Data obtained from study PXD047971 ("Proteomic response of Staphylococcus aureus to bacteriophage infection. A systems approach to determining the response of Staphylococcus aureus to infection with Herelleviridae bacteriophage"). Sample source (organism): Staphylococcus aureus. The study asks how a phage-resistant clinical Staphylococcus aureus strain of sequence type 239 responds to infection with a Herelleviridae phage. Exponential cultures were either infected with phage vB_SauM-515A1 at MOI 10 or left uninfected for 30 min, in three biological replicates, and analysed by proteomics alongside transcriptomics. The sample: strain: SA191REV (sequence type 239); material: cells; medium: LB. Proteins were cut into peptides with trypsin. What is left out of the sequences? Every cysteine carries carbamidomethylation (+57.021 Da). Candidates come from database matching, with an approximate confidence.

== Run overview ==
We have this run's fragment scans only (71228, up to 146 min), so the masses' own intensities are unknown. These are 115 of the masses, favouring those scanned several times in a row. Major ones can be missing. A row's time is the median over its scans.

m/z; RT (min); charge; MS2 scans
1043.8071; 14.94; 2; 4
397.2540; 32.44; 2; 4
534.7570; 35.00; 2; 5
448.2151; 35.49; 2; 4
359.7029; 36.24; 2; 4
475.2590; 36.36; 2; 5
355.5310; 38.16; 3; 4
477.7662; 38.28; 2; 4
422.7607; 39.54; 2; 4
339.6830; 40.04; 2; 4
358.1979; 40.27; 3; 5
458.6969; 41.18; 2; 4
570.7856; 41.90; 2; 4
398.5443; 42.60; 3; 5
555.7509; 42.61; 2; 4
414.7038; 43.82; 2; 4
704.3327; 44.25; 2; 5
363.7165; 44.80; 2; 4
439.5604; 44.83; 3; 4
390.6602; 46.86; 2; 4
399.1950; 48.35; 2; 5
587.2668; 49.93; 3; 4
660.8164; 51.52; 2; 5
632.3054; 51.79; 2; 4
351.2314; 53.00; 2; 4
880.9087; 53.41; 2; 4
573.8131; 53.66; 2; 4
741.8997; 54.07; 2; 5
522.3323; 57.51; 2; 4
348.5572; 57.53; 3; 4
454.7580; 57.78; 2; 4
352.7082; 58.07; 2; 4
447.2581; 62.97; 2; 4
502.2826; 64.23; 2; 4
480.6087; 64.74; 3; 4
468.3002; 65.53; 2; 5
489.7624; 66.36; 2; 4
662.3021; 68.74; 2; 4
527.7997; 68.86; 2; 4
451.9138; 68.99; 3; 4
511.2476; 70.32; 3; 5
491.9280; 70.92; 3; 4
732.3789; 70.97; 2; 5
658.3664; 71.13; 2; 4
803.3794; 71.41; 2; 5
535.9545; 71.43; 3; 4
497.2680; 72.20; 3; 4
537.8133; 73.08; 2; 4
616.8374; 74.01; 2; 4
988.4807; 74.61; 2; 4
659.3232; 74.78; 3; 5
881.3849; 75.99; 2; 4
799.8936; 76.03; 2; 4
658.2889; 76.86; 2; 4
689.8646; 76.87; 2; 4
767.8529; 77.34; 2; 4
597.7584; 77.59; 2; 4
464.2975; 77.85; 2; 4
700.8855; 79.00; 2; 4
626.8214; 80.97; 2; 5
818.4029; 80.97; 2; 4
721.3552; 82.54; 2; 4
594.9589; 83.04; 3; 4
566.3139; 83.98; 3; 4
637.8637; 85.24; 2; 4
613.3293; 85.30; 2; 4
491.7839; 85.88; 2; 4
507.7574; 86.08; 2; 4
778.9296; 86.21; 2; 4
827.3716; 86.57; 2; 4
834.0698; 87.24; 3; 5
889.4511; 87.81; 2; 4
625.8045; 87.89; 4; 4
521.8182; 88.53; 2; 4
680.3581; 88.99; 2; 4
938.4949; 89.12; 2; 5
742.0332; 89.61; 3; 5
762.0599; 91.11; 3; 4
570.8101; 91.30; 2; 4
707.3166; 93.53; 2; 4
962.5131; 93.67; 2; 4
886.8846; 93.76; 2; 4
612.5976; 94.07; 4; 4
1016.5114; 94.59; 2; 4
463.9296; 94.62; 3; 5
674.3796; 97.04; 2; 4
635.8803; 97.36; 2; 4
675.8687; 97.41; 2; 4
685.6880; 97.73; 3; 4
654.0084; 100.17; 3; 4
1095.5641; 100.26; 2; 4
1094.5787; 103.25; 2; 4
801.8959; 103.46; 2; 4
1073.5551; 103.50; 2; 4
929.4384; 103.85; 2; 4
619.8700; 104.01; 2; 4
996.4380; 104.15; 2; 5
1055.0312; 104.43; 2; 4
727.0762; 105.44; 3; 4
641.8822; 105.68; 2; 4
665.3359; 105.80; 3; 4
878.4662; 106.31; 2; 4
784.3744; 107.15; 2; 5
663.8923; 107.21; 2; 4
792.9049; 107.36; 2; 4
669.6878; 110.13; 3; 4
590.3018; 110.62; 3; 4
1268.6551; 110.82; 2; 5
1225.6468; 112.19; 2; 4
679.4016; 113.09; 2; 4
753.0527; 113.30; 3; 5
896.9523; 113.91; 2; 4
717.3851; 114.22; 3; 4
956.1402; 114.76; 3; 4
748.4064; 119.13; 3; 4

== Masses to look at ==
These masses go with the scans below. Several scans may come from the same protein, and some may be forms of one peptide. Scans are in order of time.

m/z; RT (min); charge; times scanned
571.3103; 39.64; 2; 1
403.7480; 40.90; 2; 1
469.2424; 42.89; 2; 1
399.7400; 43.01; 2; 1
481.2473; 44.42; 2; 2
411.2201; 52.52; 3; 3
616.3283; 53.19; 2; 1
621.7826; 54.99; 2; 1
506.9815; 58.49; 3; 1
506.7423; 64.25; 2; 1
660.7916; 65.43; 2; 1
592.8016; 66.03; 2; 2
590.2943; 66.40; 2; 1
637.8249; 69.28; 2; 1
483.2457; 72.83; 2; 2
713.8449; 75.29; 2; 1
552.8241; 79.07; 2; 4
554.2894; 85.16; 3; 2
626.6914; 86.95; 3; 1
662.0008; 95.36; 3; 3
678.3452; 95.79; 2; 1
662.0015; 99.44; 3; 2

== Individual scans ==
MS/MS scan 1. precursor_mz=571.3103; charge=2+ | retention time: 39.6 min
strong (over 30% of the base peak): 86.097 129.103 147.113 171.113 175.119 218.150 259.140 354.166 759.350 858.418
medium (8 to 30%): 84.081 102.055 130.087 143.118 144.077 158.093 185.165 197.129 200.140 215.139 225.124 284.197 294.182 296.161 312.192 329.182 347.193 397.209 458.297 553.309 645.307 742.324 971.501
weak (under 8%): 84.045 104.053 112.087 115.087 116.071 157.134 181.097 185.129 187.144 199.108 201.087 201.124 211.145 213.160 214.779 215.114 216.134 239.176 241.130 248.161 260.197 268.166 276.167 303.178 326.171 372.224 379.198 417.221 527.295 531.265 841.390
Possible peptides: {"VAIVNNNNGAR": "probable, 90%"}
Protein: Aspartate 1-decarboxylase (panD, P65664)
Marked peaks: 175.12 is y1, 303.18 is y3, 417.22 is y4, 531.27 is y5, 645.31 is y6, 759.35 is y7, 858.42 is y8, 971.50 is y9, 171.11 is b2, 284.20 is b3, 158.09 is y1-NH3, 742.32 is y7-NH3, 841.39 is y8-NH3, 143.12 is a2, 86.10 is Imm-L/I, 112.09 is Imm-R-NH3

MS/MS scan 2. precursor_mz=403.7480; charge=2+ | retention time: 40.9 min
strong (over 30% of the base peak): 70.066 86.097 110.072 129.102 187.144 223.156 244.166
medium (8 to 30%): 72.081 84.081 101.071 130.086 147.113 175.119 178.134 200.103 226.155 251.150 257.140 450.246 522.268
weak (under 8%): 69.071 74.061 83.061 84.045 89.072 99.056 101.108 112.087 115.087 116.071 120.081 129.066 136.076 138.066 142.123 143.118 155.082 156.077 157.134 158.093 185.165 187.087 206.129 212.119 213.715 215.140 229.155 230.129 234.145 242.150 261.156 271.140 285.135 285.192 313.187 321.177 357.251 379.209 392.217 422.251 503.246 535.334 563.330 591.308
Possible peptides: {"HIGAALPK": "secure, 99%"}
Protein: Adenosine 5'-monophosphoramidase (hit, A0AB72WDZ7)
Marked peaks: 147.11 is y1, 244.17 is y2, 357.25 is y3, 251.15 is b2, 379.21 is b4, 450.25 is b5, 563.33 is b6, 129.10 is y1-H2O, 130.09 is y1-NH3, 226.16 is y2-H2O, 223.16 is a2, 422.25 is a5, 535.33 is a6, 101.07 is internal-GA-CO, 129.07 is internal-GA, 200.10 is internal-GAA, 242.15 is internal-IGA, 313.19 is internal-IGAA, 70.07 is Imm-P, 84.08 is Imm-K-NH3, 86.10 is Imm-L/I, 101.11 is Imm-K, 110.07 is Imm-H

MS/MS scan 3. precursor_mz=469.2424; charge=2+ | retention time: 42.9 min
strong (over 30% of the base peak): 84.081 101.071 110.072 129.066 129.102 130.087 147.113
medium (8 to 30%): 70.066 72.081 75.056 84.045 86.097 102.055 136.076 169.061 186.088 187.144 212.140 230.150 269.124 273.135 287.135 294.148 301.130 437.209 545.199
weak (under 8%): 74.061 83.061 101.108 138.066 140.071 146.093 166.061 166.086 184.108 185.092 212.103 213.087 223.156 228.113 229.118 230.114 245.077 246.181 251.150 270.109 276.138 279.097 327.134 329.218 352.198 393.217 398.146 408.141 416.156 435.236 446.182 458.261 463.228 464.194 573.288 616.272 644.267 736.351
Possible peptides: {"HYYVEVK": "probable, 95%"}
Protein: Transcription factor FapR (fapR, P67619)
Marked peaks: 147.11 is y1, 246.18 is y2, 301.13 is b2, 464.19 is b3, 129.10 is y1-H2O, 130.09 is y1-NH3, 446.18 is b3-H2O, 273.14 is a2, 72.08 is Imm-V, 84.05 is Imm-E-H2O, 84.08 is Imm-K-NH3, 101.11 is Imm-K, 102.06 is Imm-E, 110.07 is Imm-H, 136.08 is Imm-Y

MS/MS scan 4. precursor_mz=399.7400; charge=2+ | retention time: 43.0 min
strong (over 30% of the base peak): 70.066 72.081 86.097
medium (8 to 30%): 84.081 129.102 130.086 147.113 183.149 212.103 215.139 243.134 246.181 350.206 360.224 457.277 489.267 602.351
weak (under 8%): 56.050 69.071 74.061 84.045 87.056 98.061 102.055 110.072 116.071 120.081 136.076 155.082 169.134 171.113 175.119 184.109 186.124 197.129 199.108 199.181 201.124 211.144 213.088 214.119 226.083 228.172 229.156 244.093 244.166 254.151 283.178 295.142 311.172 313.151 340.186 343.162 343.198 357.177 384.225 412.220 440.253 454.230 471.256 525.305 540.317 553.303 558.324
Possible peptides: {"VPIENVK": "secure, 99%"}
Protein: ADP-ribose pyrophosphatase (nudF, A0AAJ4YV20)
Marked peaks: 147.11 is y1, 246.18 is y2, 360.22 is y3, 489.27 is y4, 602.35 is y5, 350.21 is y6 2+, 197.13 is b2, 553.30 is b5, 129.10 is y1-H2O, 130.09 is y1-NH3, 228.17 is y2-H2O, 229.16 is y2-NH3, 343.20 is y3-NH3, 471.26 is y4-H2O, 169.13 is a2, 525.31 is a5, 183.15 is internal-PI-CO, 186.12 is internal-NV-CO, 211.14 is internal-PI, 214.12 is internal-NV, 215.14 is internal-IE-CO, 226.08 is internal-EN-H2O, 243.13 is internal-IE, 244.09 is internal-EN, 340.19 is internal-PIE, 343.16 is internal-ENV, 357.18 is internal-IEN, 454.23 is internal-PIEN, 70.07 is Imm-P, 72.08 is Imm-V, 84.05 is Imm-E-H2O, 84.08 is Imm-K-NH3, 86.10 is Imm-L/I, 87.06 is Imm-N, 102.06 is Imm-E

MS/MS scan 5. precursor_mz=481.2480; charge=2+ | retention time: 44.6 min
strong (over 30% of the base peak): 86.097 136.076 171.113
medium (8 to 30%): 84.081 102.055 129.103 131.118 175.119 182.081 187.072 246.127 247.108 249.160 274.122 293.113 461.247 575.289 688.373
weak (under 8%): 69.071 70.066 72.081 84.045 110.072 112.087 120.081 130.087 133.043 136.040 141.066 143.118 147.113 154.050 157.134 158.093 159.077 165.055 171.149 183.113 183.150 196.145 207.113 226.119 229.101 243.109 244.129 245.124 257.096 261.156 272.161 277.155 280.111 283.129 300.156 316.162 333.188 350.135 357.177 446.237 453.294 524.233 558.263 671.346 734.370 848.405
Possible peptides: {"ICLNGAASR": "secure, 99%"}
Protein: Aspartate 1-decarboxylase (panD, P65664)
Marked peaks: 175.12 is y1, 333.19 is y3, 461.25 is y5, 575.29 is y6, 688.37 is y7, 848.41 is y8, 274.12 is b2, 158.09 is y1-NH3, 245.12 is y2-NH3, 316.16 is y3-NH3, 671.35 is y7-NH3, 246.13 is a2, 243.11 is internal-NGA, 86.10 is Imm-L/I, 112.09 is Imm-R-NH3, 133.04 is Imm-C(cam)

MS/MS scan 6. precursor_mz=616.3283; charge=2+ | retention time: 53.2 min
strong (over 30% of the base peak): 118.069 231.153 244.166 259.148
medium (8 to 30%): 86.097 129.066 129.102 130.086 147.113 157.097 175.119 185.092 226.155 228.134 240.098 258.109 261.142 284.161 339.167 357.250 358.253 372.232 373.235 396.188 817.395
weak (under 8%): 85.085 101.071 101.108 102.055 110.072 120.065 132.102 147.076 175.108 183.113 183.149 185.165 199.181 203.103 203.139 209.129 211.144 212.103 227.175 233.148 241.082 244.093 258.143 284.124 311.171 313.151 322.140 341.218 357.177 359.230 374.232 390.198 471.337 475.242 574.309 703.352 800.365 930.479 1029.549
Possible peptides: {"TTVINEVYHR": "probable, 90%"}
Protein: Thymidylate kinase (tmk, P65248)
Marked peaks: 175.12 is y1, 475.24 is y3, 574.31 is y4, 703.35 is y5, 817.40 is y6, 930.48 is y7, 1029.55 is y8, 203.10 is b2, 800.37 is y6-NH3, 185.09 is b2-H2O, 284.16 is b3-H2O, 175.11 is a2, 86.10 is Imm-L/I, 102.06 is Imm-E, 110.07 is Imm-H

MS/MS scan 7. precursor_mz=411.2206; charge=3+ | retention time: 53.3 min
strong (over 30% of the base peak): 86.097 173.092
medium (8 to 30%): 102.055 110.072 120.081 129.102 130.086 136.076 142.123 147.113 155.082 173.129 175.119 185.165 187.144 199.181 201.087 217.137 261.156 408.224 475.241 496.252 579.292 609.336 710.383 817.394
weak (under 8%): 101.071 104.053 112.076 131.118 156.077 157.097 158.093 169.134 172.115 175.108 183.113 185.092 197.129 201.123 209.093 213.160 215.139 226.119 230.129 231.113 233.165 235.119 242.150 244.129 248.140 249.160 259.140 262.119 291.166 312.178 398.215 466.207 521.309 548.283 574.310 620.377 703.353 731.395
Same neutral mass as scan 6, in a different charge state and at about the same time. Shared peaks include scan 6's y1, y3, y4, y5 and y6.
Possible peptides: {"TTVINEVYHR": "secure, 99%"}
Protein: Thymidylate kinase (tmk, P65248)
Marked peaks: 175.12 is y1, 312.18 is y2, 475.24 is y3, 574.31 is y4, 703.35 is y5, 817.39 is y6, 158.09 is y1-NH3, 185.09 is b2-H2O, 175.11 is a2, 86.10 is Imm-L/I, 102.06 is Imm-E, 110.07 is Imm-H, 136.08 is Imm-Y

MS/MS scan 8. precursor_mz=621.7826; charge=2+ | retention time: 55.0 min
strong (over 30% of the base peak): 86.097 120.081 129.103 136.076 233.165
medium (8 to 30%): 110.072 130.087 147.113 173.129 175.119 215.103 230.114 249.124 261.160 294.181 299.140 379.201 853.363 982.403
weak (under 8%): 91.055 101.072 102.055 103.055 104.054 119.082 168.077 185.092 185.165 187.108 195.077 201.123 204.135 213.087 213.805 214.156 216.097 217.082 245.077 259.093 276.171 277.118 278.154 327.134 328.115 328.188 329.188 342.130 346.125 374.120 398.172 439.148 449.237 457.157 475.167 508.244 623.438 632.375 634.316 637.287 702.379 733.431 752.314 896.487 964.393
Possible peptides: {"IFETDEETMK": "secure, 99%"}
Protein: Adenosine 5'-monophosphoramidase (hit, A0AB72WDZ7)
Marked peaks: 147.11 is y1, 278.15 is y2, 379.20 is y3, 508.24 is y4, 637.29 is y5, 752.31 is y6, 853.36 is y7, 982.40 is y8, 261.16 is b2, 129.10 is y1-H2O, 130.09 is y1-NH3, 964.39 is y8-H2O, 233.17 is a2, 217.08 is internal-TD, 245.08 is internal-DE, 249.12 is internal-FE-CO, 259.09 is internal-EE, 277.12 is internal-FE, 328.12 is internal-ETD-H2O, 346.13 is internal-ETD, 374.12 is internal-DEE, 475.17 is internal-ETDE, 86.10 is Imm-L/I, 102.06 is Imm-E, 104.05 is Imm-M, 120.08 is Imm-F

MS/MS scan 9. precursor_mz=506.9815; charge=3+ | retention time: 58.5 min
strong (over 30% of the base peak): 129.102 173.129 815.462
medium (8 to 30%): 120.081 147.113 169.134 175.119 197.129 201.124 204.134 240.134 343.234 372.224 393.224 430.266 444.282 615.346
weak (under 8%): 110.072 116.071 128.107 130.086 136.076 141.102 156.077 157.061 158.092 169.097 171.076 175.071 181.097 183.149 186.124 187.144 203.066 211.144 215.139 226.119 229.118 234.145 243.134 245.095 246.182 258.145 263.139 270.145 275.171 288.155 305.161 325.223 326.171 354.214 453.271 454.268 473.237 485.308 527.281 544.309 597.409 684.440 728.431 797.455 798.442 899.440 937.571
Possible peptides: {"KPVEKPLLEIPAGK": "secure, 99%"}
Protein: ADP-ribose pyrophosphatase (nudF, A0AAJ4YV20)
Marked peaks: 147.11 is y1, 204.13 is y2, 275.17 is y3, 372.22 is y4, 485.31 is y5, 937.57 is y9, 325.22 is b3, 454.27 is b4, 129.10 is y1-H2O, 130.09 is y1-NH3, 186.12 is y2-H2O, 258.15 is y3-NH3, 354.21 is y4-H2O

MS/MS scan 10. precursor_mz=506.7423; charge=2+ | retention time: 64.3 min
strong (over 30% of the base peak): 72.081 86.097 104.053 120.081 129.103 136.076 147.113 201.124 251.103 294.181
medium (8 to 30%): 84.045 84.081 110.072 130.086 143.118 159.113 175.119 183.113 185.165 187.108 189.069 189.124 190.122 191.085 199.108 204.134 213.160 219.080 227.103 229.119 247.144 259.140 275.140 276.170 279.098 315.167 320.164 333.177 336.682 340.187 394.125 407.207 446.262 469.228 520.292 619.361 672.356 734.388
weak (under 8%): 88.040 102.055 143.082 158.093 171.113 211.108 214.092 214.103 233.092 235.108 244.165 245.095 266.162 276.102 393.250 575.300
Possible peptides: {"DYDVIMTR": "secure, 99%"}
Protein: Thymidylate kinase (tmk, P65248)
Marked peaks: 175.12 is y1, 276.17 is y2, 407.21 is y3, 520.29 is y4, 619.36 is y5, 734.39 is y6, 279.10 is b2, 394.13 is b3, 158.09 is y1-NH3, 259.14 is y2-NH3, 88.04 is a1, 251.10 is a2, 72.08 is Imm-V, 86.10 is Imm-L/I, 104.05 is Imm-M, 136.08 is Imm-Y

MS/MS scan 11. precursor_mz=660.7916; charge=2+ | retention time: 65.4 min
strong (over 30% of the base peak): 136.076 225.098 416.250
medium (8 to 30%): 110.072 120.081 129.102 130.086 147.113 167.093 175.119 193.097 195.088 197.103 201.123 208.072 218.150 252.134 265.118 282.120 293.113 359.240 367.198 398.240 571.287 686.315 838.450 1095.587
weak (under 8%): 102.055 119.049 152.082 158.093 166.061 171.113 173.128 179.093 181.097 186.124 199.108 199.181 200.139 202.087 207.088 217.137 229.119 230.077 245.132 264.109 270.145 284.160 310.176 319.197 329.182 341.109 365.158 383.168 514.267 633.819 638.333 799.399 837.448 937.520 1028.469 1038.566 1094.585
Possible peptides: {"YENDIDGFGYK": "secure, 99%"}
Protein: Adenosine 5'-monophosphoramidase (hit, A0AB72WDZ7)
Marked peaks: 147.11 is y1, 310.18 is y2, 367.20 is y3, 514.27 is y4, 571.29 is y5, 686.32 is y6, 799.40 is y7, 1028.47 is y9, 293.11 is b2, 129.10 is y1-H2O, 130.09 is y1-NH3, 265.12 is a2, 102.06 is Imm-E, 120.08 is Imm-F, 136.08 is Imm-Y
Likely also present: SHGTVSIYDALR (2+, m/z 659.84): 175.12 is y1, 225.10 is b2, 282.12 is b3, 359.24 is y3, 383.17 is b4, 837.45 is y7, 1094.59 is y10

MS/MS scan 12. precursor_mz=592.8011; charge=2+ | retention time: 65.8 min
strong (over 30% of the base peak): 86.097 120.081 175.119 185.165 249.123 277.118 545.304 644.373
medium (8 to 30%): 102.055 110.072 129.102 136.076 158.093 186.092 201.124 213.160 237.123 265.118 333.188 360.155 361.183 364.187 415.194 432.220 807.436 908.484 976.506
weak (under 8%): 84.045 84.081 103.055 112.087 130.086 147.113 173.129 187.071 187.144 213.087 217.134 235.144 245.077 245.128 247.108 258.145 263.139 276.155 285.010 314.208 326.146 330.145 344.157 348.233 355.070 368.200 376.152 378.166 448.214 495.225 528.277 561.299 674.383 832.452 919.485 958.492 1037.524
Possible peptides: {"FETYVIAGER": "secure, 99%"}
Protein: Aspartate 1-decarboxylase (panD, P65664)
Marked peaks: 175.12 is y1, 361.18 is y3, 432.22 is y4, 545.30 is y5, 644.37 is y6, 807.44 is y7, 908.48 is y8, 1037.52 is y9, 277.12 is b2, 378.17 is b3, 158.09 is y1-NH3, 344.16 is y3-NH3, 415.19 is y4-NH3, 528.28 is y5-NH3, 360.16 is b3-H2O, 249.12 is a2, 185.17 is internal-VI-CO, 187.07 is internal-GE, 213.16 is internal-VI, 235.14 is internal-YV-CO, 237.12 is internal-TY-CO, 247.11 is internal-TY-H2O, 263.14 is internal-YV, 265.12 is internal-TY, 364.19 is internal-TYV, 84.05 is Imm-E-H2O, 86.10 is Imm-L/I, 102.06 is Imm-E, 112.09 is Imm-R-NH3, 120.08 is Imm-F, 136.08 is Imm-Y

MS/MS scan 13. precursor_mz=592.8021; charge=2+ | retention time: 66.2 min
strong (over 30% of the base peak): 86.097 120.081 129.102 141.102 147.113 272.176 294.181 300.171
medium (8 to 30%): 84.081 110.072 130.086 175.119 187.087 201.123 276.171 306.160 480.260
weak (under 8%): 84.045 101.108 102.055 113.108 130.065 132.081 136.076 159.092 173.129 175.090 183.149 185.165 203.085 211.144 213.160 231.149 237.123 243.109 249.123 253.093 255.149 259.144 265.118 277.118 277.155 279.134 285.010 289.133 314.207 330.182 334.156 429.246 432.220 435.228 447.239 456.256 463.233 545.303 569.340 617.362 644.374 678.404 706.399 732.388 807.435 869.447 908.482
Same precursor as scan 12 and at about the same time. Recurring here: that scan's b2, y1, y4, y5, y6, y7 and y8.
Possible peptides: {"FETYVIAGER": "secure, 99%"}
Protein: Aspartate 1-decarboxylase (panD, P65664)
Marked peaks: 175.12 is y1, 432.22 is y4, 545.30 is y5, 644.37 is y6, 807.44 is y7, 908.48 is y8, 277.12 is b2, 249.12 is a2, 84.05 is Imm-E-H2O, 86.10 is Imm-L/I, 102.06 is Imm-E, 120.08 is Imm-F, 136.08 is Imm-Y

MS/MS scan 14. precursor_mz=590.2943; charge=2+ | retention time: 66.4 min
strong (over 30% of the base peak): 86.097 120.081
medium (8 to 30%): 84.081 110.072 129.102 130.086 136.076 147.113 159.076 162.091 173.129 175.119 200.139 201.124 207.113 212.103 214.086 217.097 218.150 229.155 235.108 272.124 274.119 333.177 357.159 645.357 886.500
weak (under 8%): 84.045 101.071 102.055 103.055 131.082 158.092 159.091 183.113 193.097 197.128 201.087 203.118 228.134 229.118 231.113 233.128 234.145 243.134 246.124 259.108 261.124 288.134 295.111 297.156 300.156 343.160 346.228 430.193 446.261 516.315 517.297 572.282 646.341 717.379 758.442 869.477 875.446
Possible peptides: unidentified
A peptide near this m/z would explain some peaks: FSASAAEAIDAK (2+, m/z 590.80): 147.11 is y1, 218.15 is y2, 235.11 is b2, 333.18 is y3, 446.26 is y4, 517.30 is y5, 646.34 is y6, 717.38 is y7, 875.45 is y9

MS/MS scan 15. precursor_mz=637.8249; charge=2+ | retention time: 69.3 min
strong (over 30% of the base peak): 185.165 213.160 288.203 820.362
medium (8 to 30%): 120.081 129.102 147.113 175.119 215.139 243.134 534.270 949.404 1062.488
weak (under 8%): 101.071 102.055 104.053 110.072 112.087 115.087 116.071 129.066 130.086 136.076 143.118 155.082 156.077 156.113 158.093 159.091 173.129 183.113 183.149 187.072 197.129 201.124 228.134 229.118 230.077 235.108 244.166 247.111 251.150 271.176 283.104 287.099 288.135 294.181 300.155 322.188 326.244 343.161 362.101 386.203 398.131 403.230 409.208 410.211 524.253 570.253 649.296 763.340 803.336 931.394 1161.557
Possible peptides: {"IVLEGNDMDIR": "secure, 99%"}
Protein: Thymidylate kinase (tmk, P65248)
Marked peaks: 175.12 is y1, 288.20 is y2, 403.23 is y3, 534.27 is y4, 649.30 is y5, 763.34 is y6, 820.36 is y7, 949.40 is y8, 1062.49 is y9, 1161.56 is y10, 213.16 is b2, 326.24 is b3, 158.09 is y1-NH3, 271.18 is y2-NH3, 386.20 is y3-NH3, 803.34 is y7-NH3, 931.39 is y8-H2O, 185.17 is a2, 187.07 is internal-EG, 201.12 is internal-DI-CO, 215.14 is internal-LE-CO, 229.12 is internal-DI, 230.08 is internal-ND, 243.13 is internal-LE, 287.10 is internal-GND, 300.16 is internal-LEG, 362.10 is internal-DMD, 102.06 is Imm-E, 104.05 is Imm-M, 112.09 is Imm-R-NH3

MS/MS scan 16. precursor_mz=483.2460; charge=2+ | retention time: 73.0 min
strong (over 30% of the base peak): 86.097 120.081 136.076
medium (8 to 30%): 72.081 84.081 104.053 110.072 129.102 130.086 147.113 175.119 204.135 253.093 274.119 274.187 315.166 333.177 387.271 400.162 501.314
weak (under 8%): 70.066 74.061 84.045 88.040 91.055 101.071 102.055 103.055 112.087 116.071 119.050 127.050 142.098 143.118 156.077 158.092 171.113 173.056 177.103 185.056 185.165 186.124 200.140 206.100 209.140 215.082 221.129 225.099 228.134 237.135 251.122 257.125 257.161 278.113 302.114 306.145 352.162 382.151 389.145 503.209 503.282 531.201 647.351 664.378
Possible peptides: unknown

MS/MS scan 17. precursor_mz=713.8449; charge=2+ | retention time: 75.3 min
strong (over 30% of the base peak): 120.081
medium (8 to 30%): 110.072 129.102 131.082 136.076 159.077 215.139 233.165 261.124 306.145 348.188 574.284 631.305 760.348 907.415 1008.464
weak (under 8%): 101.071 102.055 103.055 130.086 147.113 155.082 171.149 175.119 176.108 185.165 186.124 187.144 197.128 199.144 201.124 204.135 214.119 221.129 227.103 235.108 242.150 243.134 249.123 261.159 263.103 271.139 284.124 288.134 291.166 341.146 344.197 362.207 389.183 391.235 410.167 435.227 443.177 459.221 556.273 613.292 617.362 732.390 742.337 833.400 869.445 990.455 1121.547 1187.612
Possible peptides: {"SAFITFEGPEGSGK": "secure, 99%"}
Protein: Thymidylate kinase (tmk, P65248)
Marked peaks: 147.11 is y1, 204.14 is y2, 291.17 is y3, 348.19 is y4, 574.28 is y6, 631.31 is y7, 760.35 is y8, 907.42 is y9, 1008.46 is y10, 1121.55 is y11, 159.08 is b2, 306.15 is b3, 129.10 is y1-H2O, 130.09 is y1-NH3, 186.12 is y2-H2O, 459.22 is y5-H2O, 556.27 is y6-H2O, 613.29 is y7-H2O, 742.34 is y8-H2O, 990.46 is y10-H2O, 288.13 is b3-H2O, 131.08 is a2, 155.08 is internal-GP, 187.14 is internal-IT-CO, 197.13 is internal-IT-H2O, 215.14 is internal-IT, 221.13 is internal-TF-CO, 227.10 is internal-PE, 233.17 is internal-FI-CO, 249.12 is internal-TF, 261.16 is internal-FI, 284.12 is internal-EGP, 341.15 is internal-GPEG, 344.20 is internal-FIT-H2O, 362.21 is internal-FIT, 102.06 is Imm-E, 120.08 is Imm-F

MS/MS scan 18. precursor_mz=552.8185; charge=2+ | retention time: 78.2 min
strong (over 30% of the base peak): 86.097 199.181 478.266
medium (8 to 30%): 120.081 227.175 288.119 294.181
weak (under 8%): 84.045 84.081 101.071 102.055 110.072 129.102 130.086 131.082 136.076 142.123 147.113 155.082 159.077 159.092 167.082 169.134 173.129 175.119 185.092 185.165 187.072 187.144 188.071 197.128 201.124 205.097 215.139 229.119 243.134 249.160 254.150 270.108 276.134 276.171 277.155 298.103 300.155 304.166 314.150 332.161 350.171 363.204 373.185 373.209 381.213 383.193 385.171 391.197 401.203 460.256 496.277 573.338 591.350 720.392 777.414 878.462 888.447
Possible peptides: {"ILTGEIPSFK": "secure, 99%"}
Protein: Adenosine 5'-monophosphoramidase (hit, A0AB72WDZ7)
Marked peaks: 147.11 is y1, 294.18 is y2, 381.21 is y3, 478.27 is y4, 591.35 is y5, 720.39 is y6, 777.41 is y7, 878.46 is y8, 496.28 is y9 2+, 227.18 is b2, 129.10 is y1-H2O, 130.09 is y1-NH3, 276.17 is y2-H2O, 277.16 is y2-NH3, 363.20 is y3-H2O, 460.26 is y4-H2O, 573.34 is y5-H2O, 199.18 is a2, 131.08 is internal-TG-CO, 159.08 is internal-TG, 167.08 is internal-PS-H2O, 185.09 is internal-PS, 187.07 is internal-GE, 187.14 is internal-LT-CO, 197.13 is internal-LT-H2O, 215.14 is internal-LT, 243.13 is internal-EI, 270.11 is internal-TGE-H2O, 288.12 is internal-TGE, 300.16 is internal-GEI, 314.15 is internal-PSF-H2O, 332.16 is internal-PSF, 401.20 is internal-LTGE, 84.05 is Imm-E-H2O, 84.08 is Imm-K-NH3, 86.10 is Imm-L/I, 102.06 is Imm-E, 120.08 is Imm-F

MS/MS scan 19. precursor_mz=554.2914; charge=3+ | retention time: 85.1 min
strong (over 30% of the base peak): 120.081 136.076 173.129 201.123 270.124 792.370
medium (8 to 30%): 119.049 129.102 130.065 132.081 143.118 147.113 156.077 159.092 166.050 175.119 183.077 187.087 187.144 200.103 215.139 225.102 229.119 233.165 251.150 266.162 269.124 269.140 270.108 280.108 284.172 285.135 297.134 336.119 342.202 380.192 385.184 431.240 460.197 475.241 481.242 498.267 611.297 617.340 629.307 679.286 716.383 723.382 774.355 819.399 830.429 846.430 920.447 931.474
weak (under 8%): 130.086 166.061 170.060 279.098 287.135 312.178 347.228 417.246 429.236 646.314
Possible peptides: {"AQSILDITSDSVFHK": "secure, 99%"}
Protein: Transcription factor FapR (fapR, P67619)
Marked peaks: 147.11 is y1, 284.17 is y2, 431.24 is y3, 617.34 is y5, 819.40 is y7, 920.45 is y8, 200.10 is b2, 287.14 is b3, 129.10 is y1-H2O, 130.09 is y1-NH3, 266.16 is y2-H2O, 183.08 is b2-NH3, 269.12 is b3-H2O, 270.11 is b3-NH3, 611.30 is b6-NH3, 342.20 is internal-ILD, 429.24 is internal-SILD, 120.08 is Imm-F

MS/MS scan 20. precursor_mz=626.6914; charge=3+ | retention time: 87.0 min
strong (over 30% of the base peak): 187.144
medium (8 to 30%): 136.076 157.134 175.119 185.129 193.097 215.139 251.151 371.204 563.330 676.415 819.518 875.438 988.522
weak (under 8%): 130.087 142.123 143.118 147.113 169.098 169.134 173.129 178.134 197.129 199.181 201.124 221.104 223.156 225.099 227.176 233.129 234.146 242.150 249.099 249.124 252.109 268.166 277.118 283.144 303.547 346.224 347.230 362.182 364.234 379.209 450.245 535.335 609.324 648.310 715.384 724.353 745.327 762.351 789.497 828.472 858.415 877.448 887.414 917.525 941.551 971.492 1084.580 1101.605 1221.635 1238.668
Possible peptides: {"TIIALQHLLLNYNHSK": "secure, 99%"}
Protein: ADP-ribose pyrophosphatase (nudF, A0AAJ4YV20)
Marked peaks: 147.11 is y1, 234.15 is y2, 371.20 is y3, 648.31 is y5, 762.35 is y6, 875.44 is y7, 988.52 is y8, 1101.61 is y9, 1238.67 is y10, 215.14 is b2, 130.09 is y1-NH3, 745.33 is y6-NH3, 858.42 is y7-NH3, 971.49 is y8-NH3, 1084.58 is y9-NH3, 1221.64 is y10-NH3, 197.13 is b2-H2O, 187.14 is a2, 157.13 is internal-IA-CO, 185.13 is internal-IA, 199.18 is internal-II-CO, 223.16 is internal-HL-CO, 225.10 is internal-HS, 227.18 is internal-II, 242.15 is internal-LQ, 251.15 is internal-HL, 252.11 is internal-NH, 364.23 is internal-HLL, 379.21 is internal-LQH, 450.25 is internal-ALQH, 136.08 is Imm-Y

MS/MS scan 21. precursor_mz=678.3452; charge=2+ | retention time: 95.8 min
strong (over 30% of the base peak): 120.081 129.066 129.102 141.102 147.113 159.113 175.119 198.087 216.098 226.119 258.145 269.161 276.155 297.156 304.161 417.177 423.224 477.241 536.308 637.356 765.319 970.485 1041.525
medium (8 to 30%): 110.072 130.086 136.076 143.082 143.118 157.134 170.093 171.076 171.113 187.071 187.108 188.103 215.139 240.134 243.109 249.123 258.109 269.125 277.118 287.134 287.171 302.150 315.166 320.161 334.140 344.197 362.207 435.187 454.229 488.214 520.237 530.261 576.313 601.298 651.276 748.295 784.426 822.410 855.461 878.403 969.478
Possible peptides: no confident match
A peptide near this m/z would explain some peaks: NQITHIDFLAINMSEER (3+, m/z 677.67): 175.12 is y1, 243.11 is b2, 304.16 is y2, 520.24 is y4, 651.28 is y5, 765.32 is y6, 822.41 is b7, 878.40 is y7, 969.48 is b8

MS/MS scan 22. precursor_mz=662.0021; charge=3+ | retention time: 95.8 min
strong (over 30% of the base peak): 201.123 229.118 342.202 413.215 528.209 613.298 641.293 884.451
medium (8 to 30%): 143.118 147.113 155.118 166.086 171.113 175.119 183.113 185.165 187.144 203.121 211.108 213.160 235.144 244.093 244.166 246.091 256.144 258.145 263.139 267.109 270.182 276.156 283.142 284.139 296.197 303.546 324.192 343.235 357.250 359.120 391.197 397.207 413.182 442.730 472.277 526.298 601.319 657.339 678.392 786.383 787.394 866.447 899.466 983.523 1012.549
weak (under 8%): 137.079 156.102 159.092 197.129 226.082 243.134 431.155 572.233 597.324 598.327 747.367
Possible peptides: {"VAVMNEDNVIIEMIHEK": "secure, 99%"}
Protein: Aspartate 1-decarboxylase (panD, P65664)
Marked peaks: 147.11 is y1, 276.16 is y2, 413.22 is y3, 526.30 is y4, 657.34 is y5, 786.38 is y6, 899.47 is y7, 1012.55 is y8, 171.11 is b2, 270.18 is b3, 258.15 is y2-H2O, 143.12 is a2
Likely also present: EVLVPWEDLPK (2+, m/z 662.86): 229.12 is b2, 244.17 is y2, 342.20 is b3, 357.25 is y3, 472.28 is y4, 601.32 is y5, 787.39 is y6, 884.45 is y7, 983.52 is y8

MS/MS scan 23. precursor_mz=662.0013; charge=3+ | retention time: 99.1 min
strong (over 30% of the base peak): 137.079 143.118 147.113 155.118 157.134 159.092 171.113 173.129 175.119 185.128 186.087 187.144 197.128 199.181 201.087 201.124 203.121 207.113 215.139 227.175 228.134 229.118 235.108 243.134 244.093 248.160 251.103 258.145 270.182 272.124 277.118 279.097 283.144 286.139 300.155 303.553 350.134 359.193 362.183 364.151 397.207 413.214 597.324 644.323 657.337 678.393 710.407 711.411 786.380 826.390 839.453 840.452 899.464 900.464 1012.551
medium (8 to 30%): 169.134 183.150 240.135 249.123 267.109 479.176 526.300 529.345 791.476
Same precursor as scan 22, but 3 min later. Recurring here: that scan's b3, y1, y3, y4, y5, y6, y7 and y8.
Possible peptides: {"VAVMNEDNVIIEMIHEK": "secure, 99%"}
Protein: Aspartate 1-decarboxylase (panD, P65664)
Marked peaks: 147.11 is y1, 413.21 is y3, 207.11 is y3 2+, 526.30 is y4, 657.34 is y5, 786.38 is y6, 899.46 is y7, 1012.55 is y8, 171.11 is b2, 270.18 is b3, 258.15 is y2-H2O, 143.12 is a2

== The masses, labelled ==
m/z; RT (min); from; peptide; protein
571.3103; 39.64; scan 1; VAIVNNNNGAR; panD
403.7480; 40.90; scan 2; HIGAALPK; hit
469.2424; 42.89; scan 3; HYYVEVK; fapR
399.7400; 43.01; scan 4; VPIENVK; nudF
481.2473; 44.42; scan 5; ICLNGAASR; panD
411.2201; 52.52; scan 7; TTVINEVYHR; tmk
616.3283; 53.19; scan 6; TTVINEVYHR; tmk
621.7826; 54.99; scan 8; IFETDEETMK; hit
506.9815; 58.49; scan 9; KPVEKPLLEIPAGK; nudF
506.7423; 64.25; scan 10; DYDVIMTR; tmk
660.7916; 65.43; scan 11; YENDIDGFGYK; hit
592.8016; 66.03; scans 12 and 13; FETYVIAGER; panD
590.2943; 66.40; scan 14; no label; -
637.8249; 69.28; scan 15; IVLEGNDMDIR; tmk
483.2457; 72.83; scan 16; no label; -
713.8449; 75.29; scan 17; SAFITFEGPEGSGK; tmk
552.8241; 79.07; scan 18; ILTGEIPSFK; hit
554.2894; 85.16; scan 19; AQSILDITSDSVFHK; fapR
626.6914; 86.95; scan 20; TIIALQHLLLNYNHSK; nudF
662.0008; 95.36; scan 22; VAVMNEDNVIIEMIHEK; panD
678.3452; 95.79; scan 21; no label; -
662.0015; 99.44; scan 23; VAVMNEDNVIIEMIHEK; panD

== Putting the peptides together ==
- Scans 1, 5, 12, 13, 22 and 23: 4 peptides of Aspartate 1-decarboxylase (panD, P65664). These scans cover residues 44-64, 69-77 and 105-121 of its 127 residues.
- Scans 2, 8, 11 and 18: 4 peptides of Adenosine 5'-monophosphoramidase (hit, A0AB72WDZ7). These scans cover residues 9-18, 50-67 and 106-116 of its 140 residues.
- Scans 3 and 19: 2 peptides of Transcription factor FapR (fapR, P67619). These scans cover residues 86-100 and 158-164 of its 185 residues.
- Scans 4, 9 and 20: 3 peptides of ADP-ribose pyrophosphatase (nudF, A0AAJ4YV20). These scans cover residues 64-77, 146-152 and 165-180 of its 180 residues.
- Scans 6, 7, 10, 15 and 17: 4 peptides of Thymidylate kinase (tmk, P65248). These scans cover residues 2-25, 29-36 and 50-60 of its 205 residues.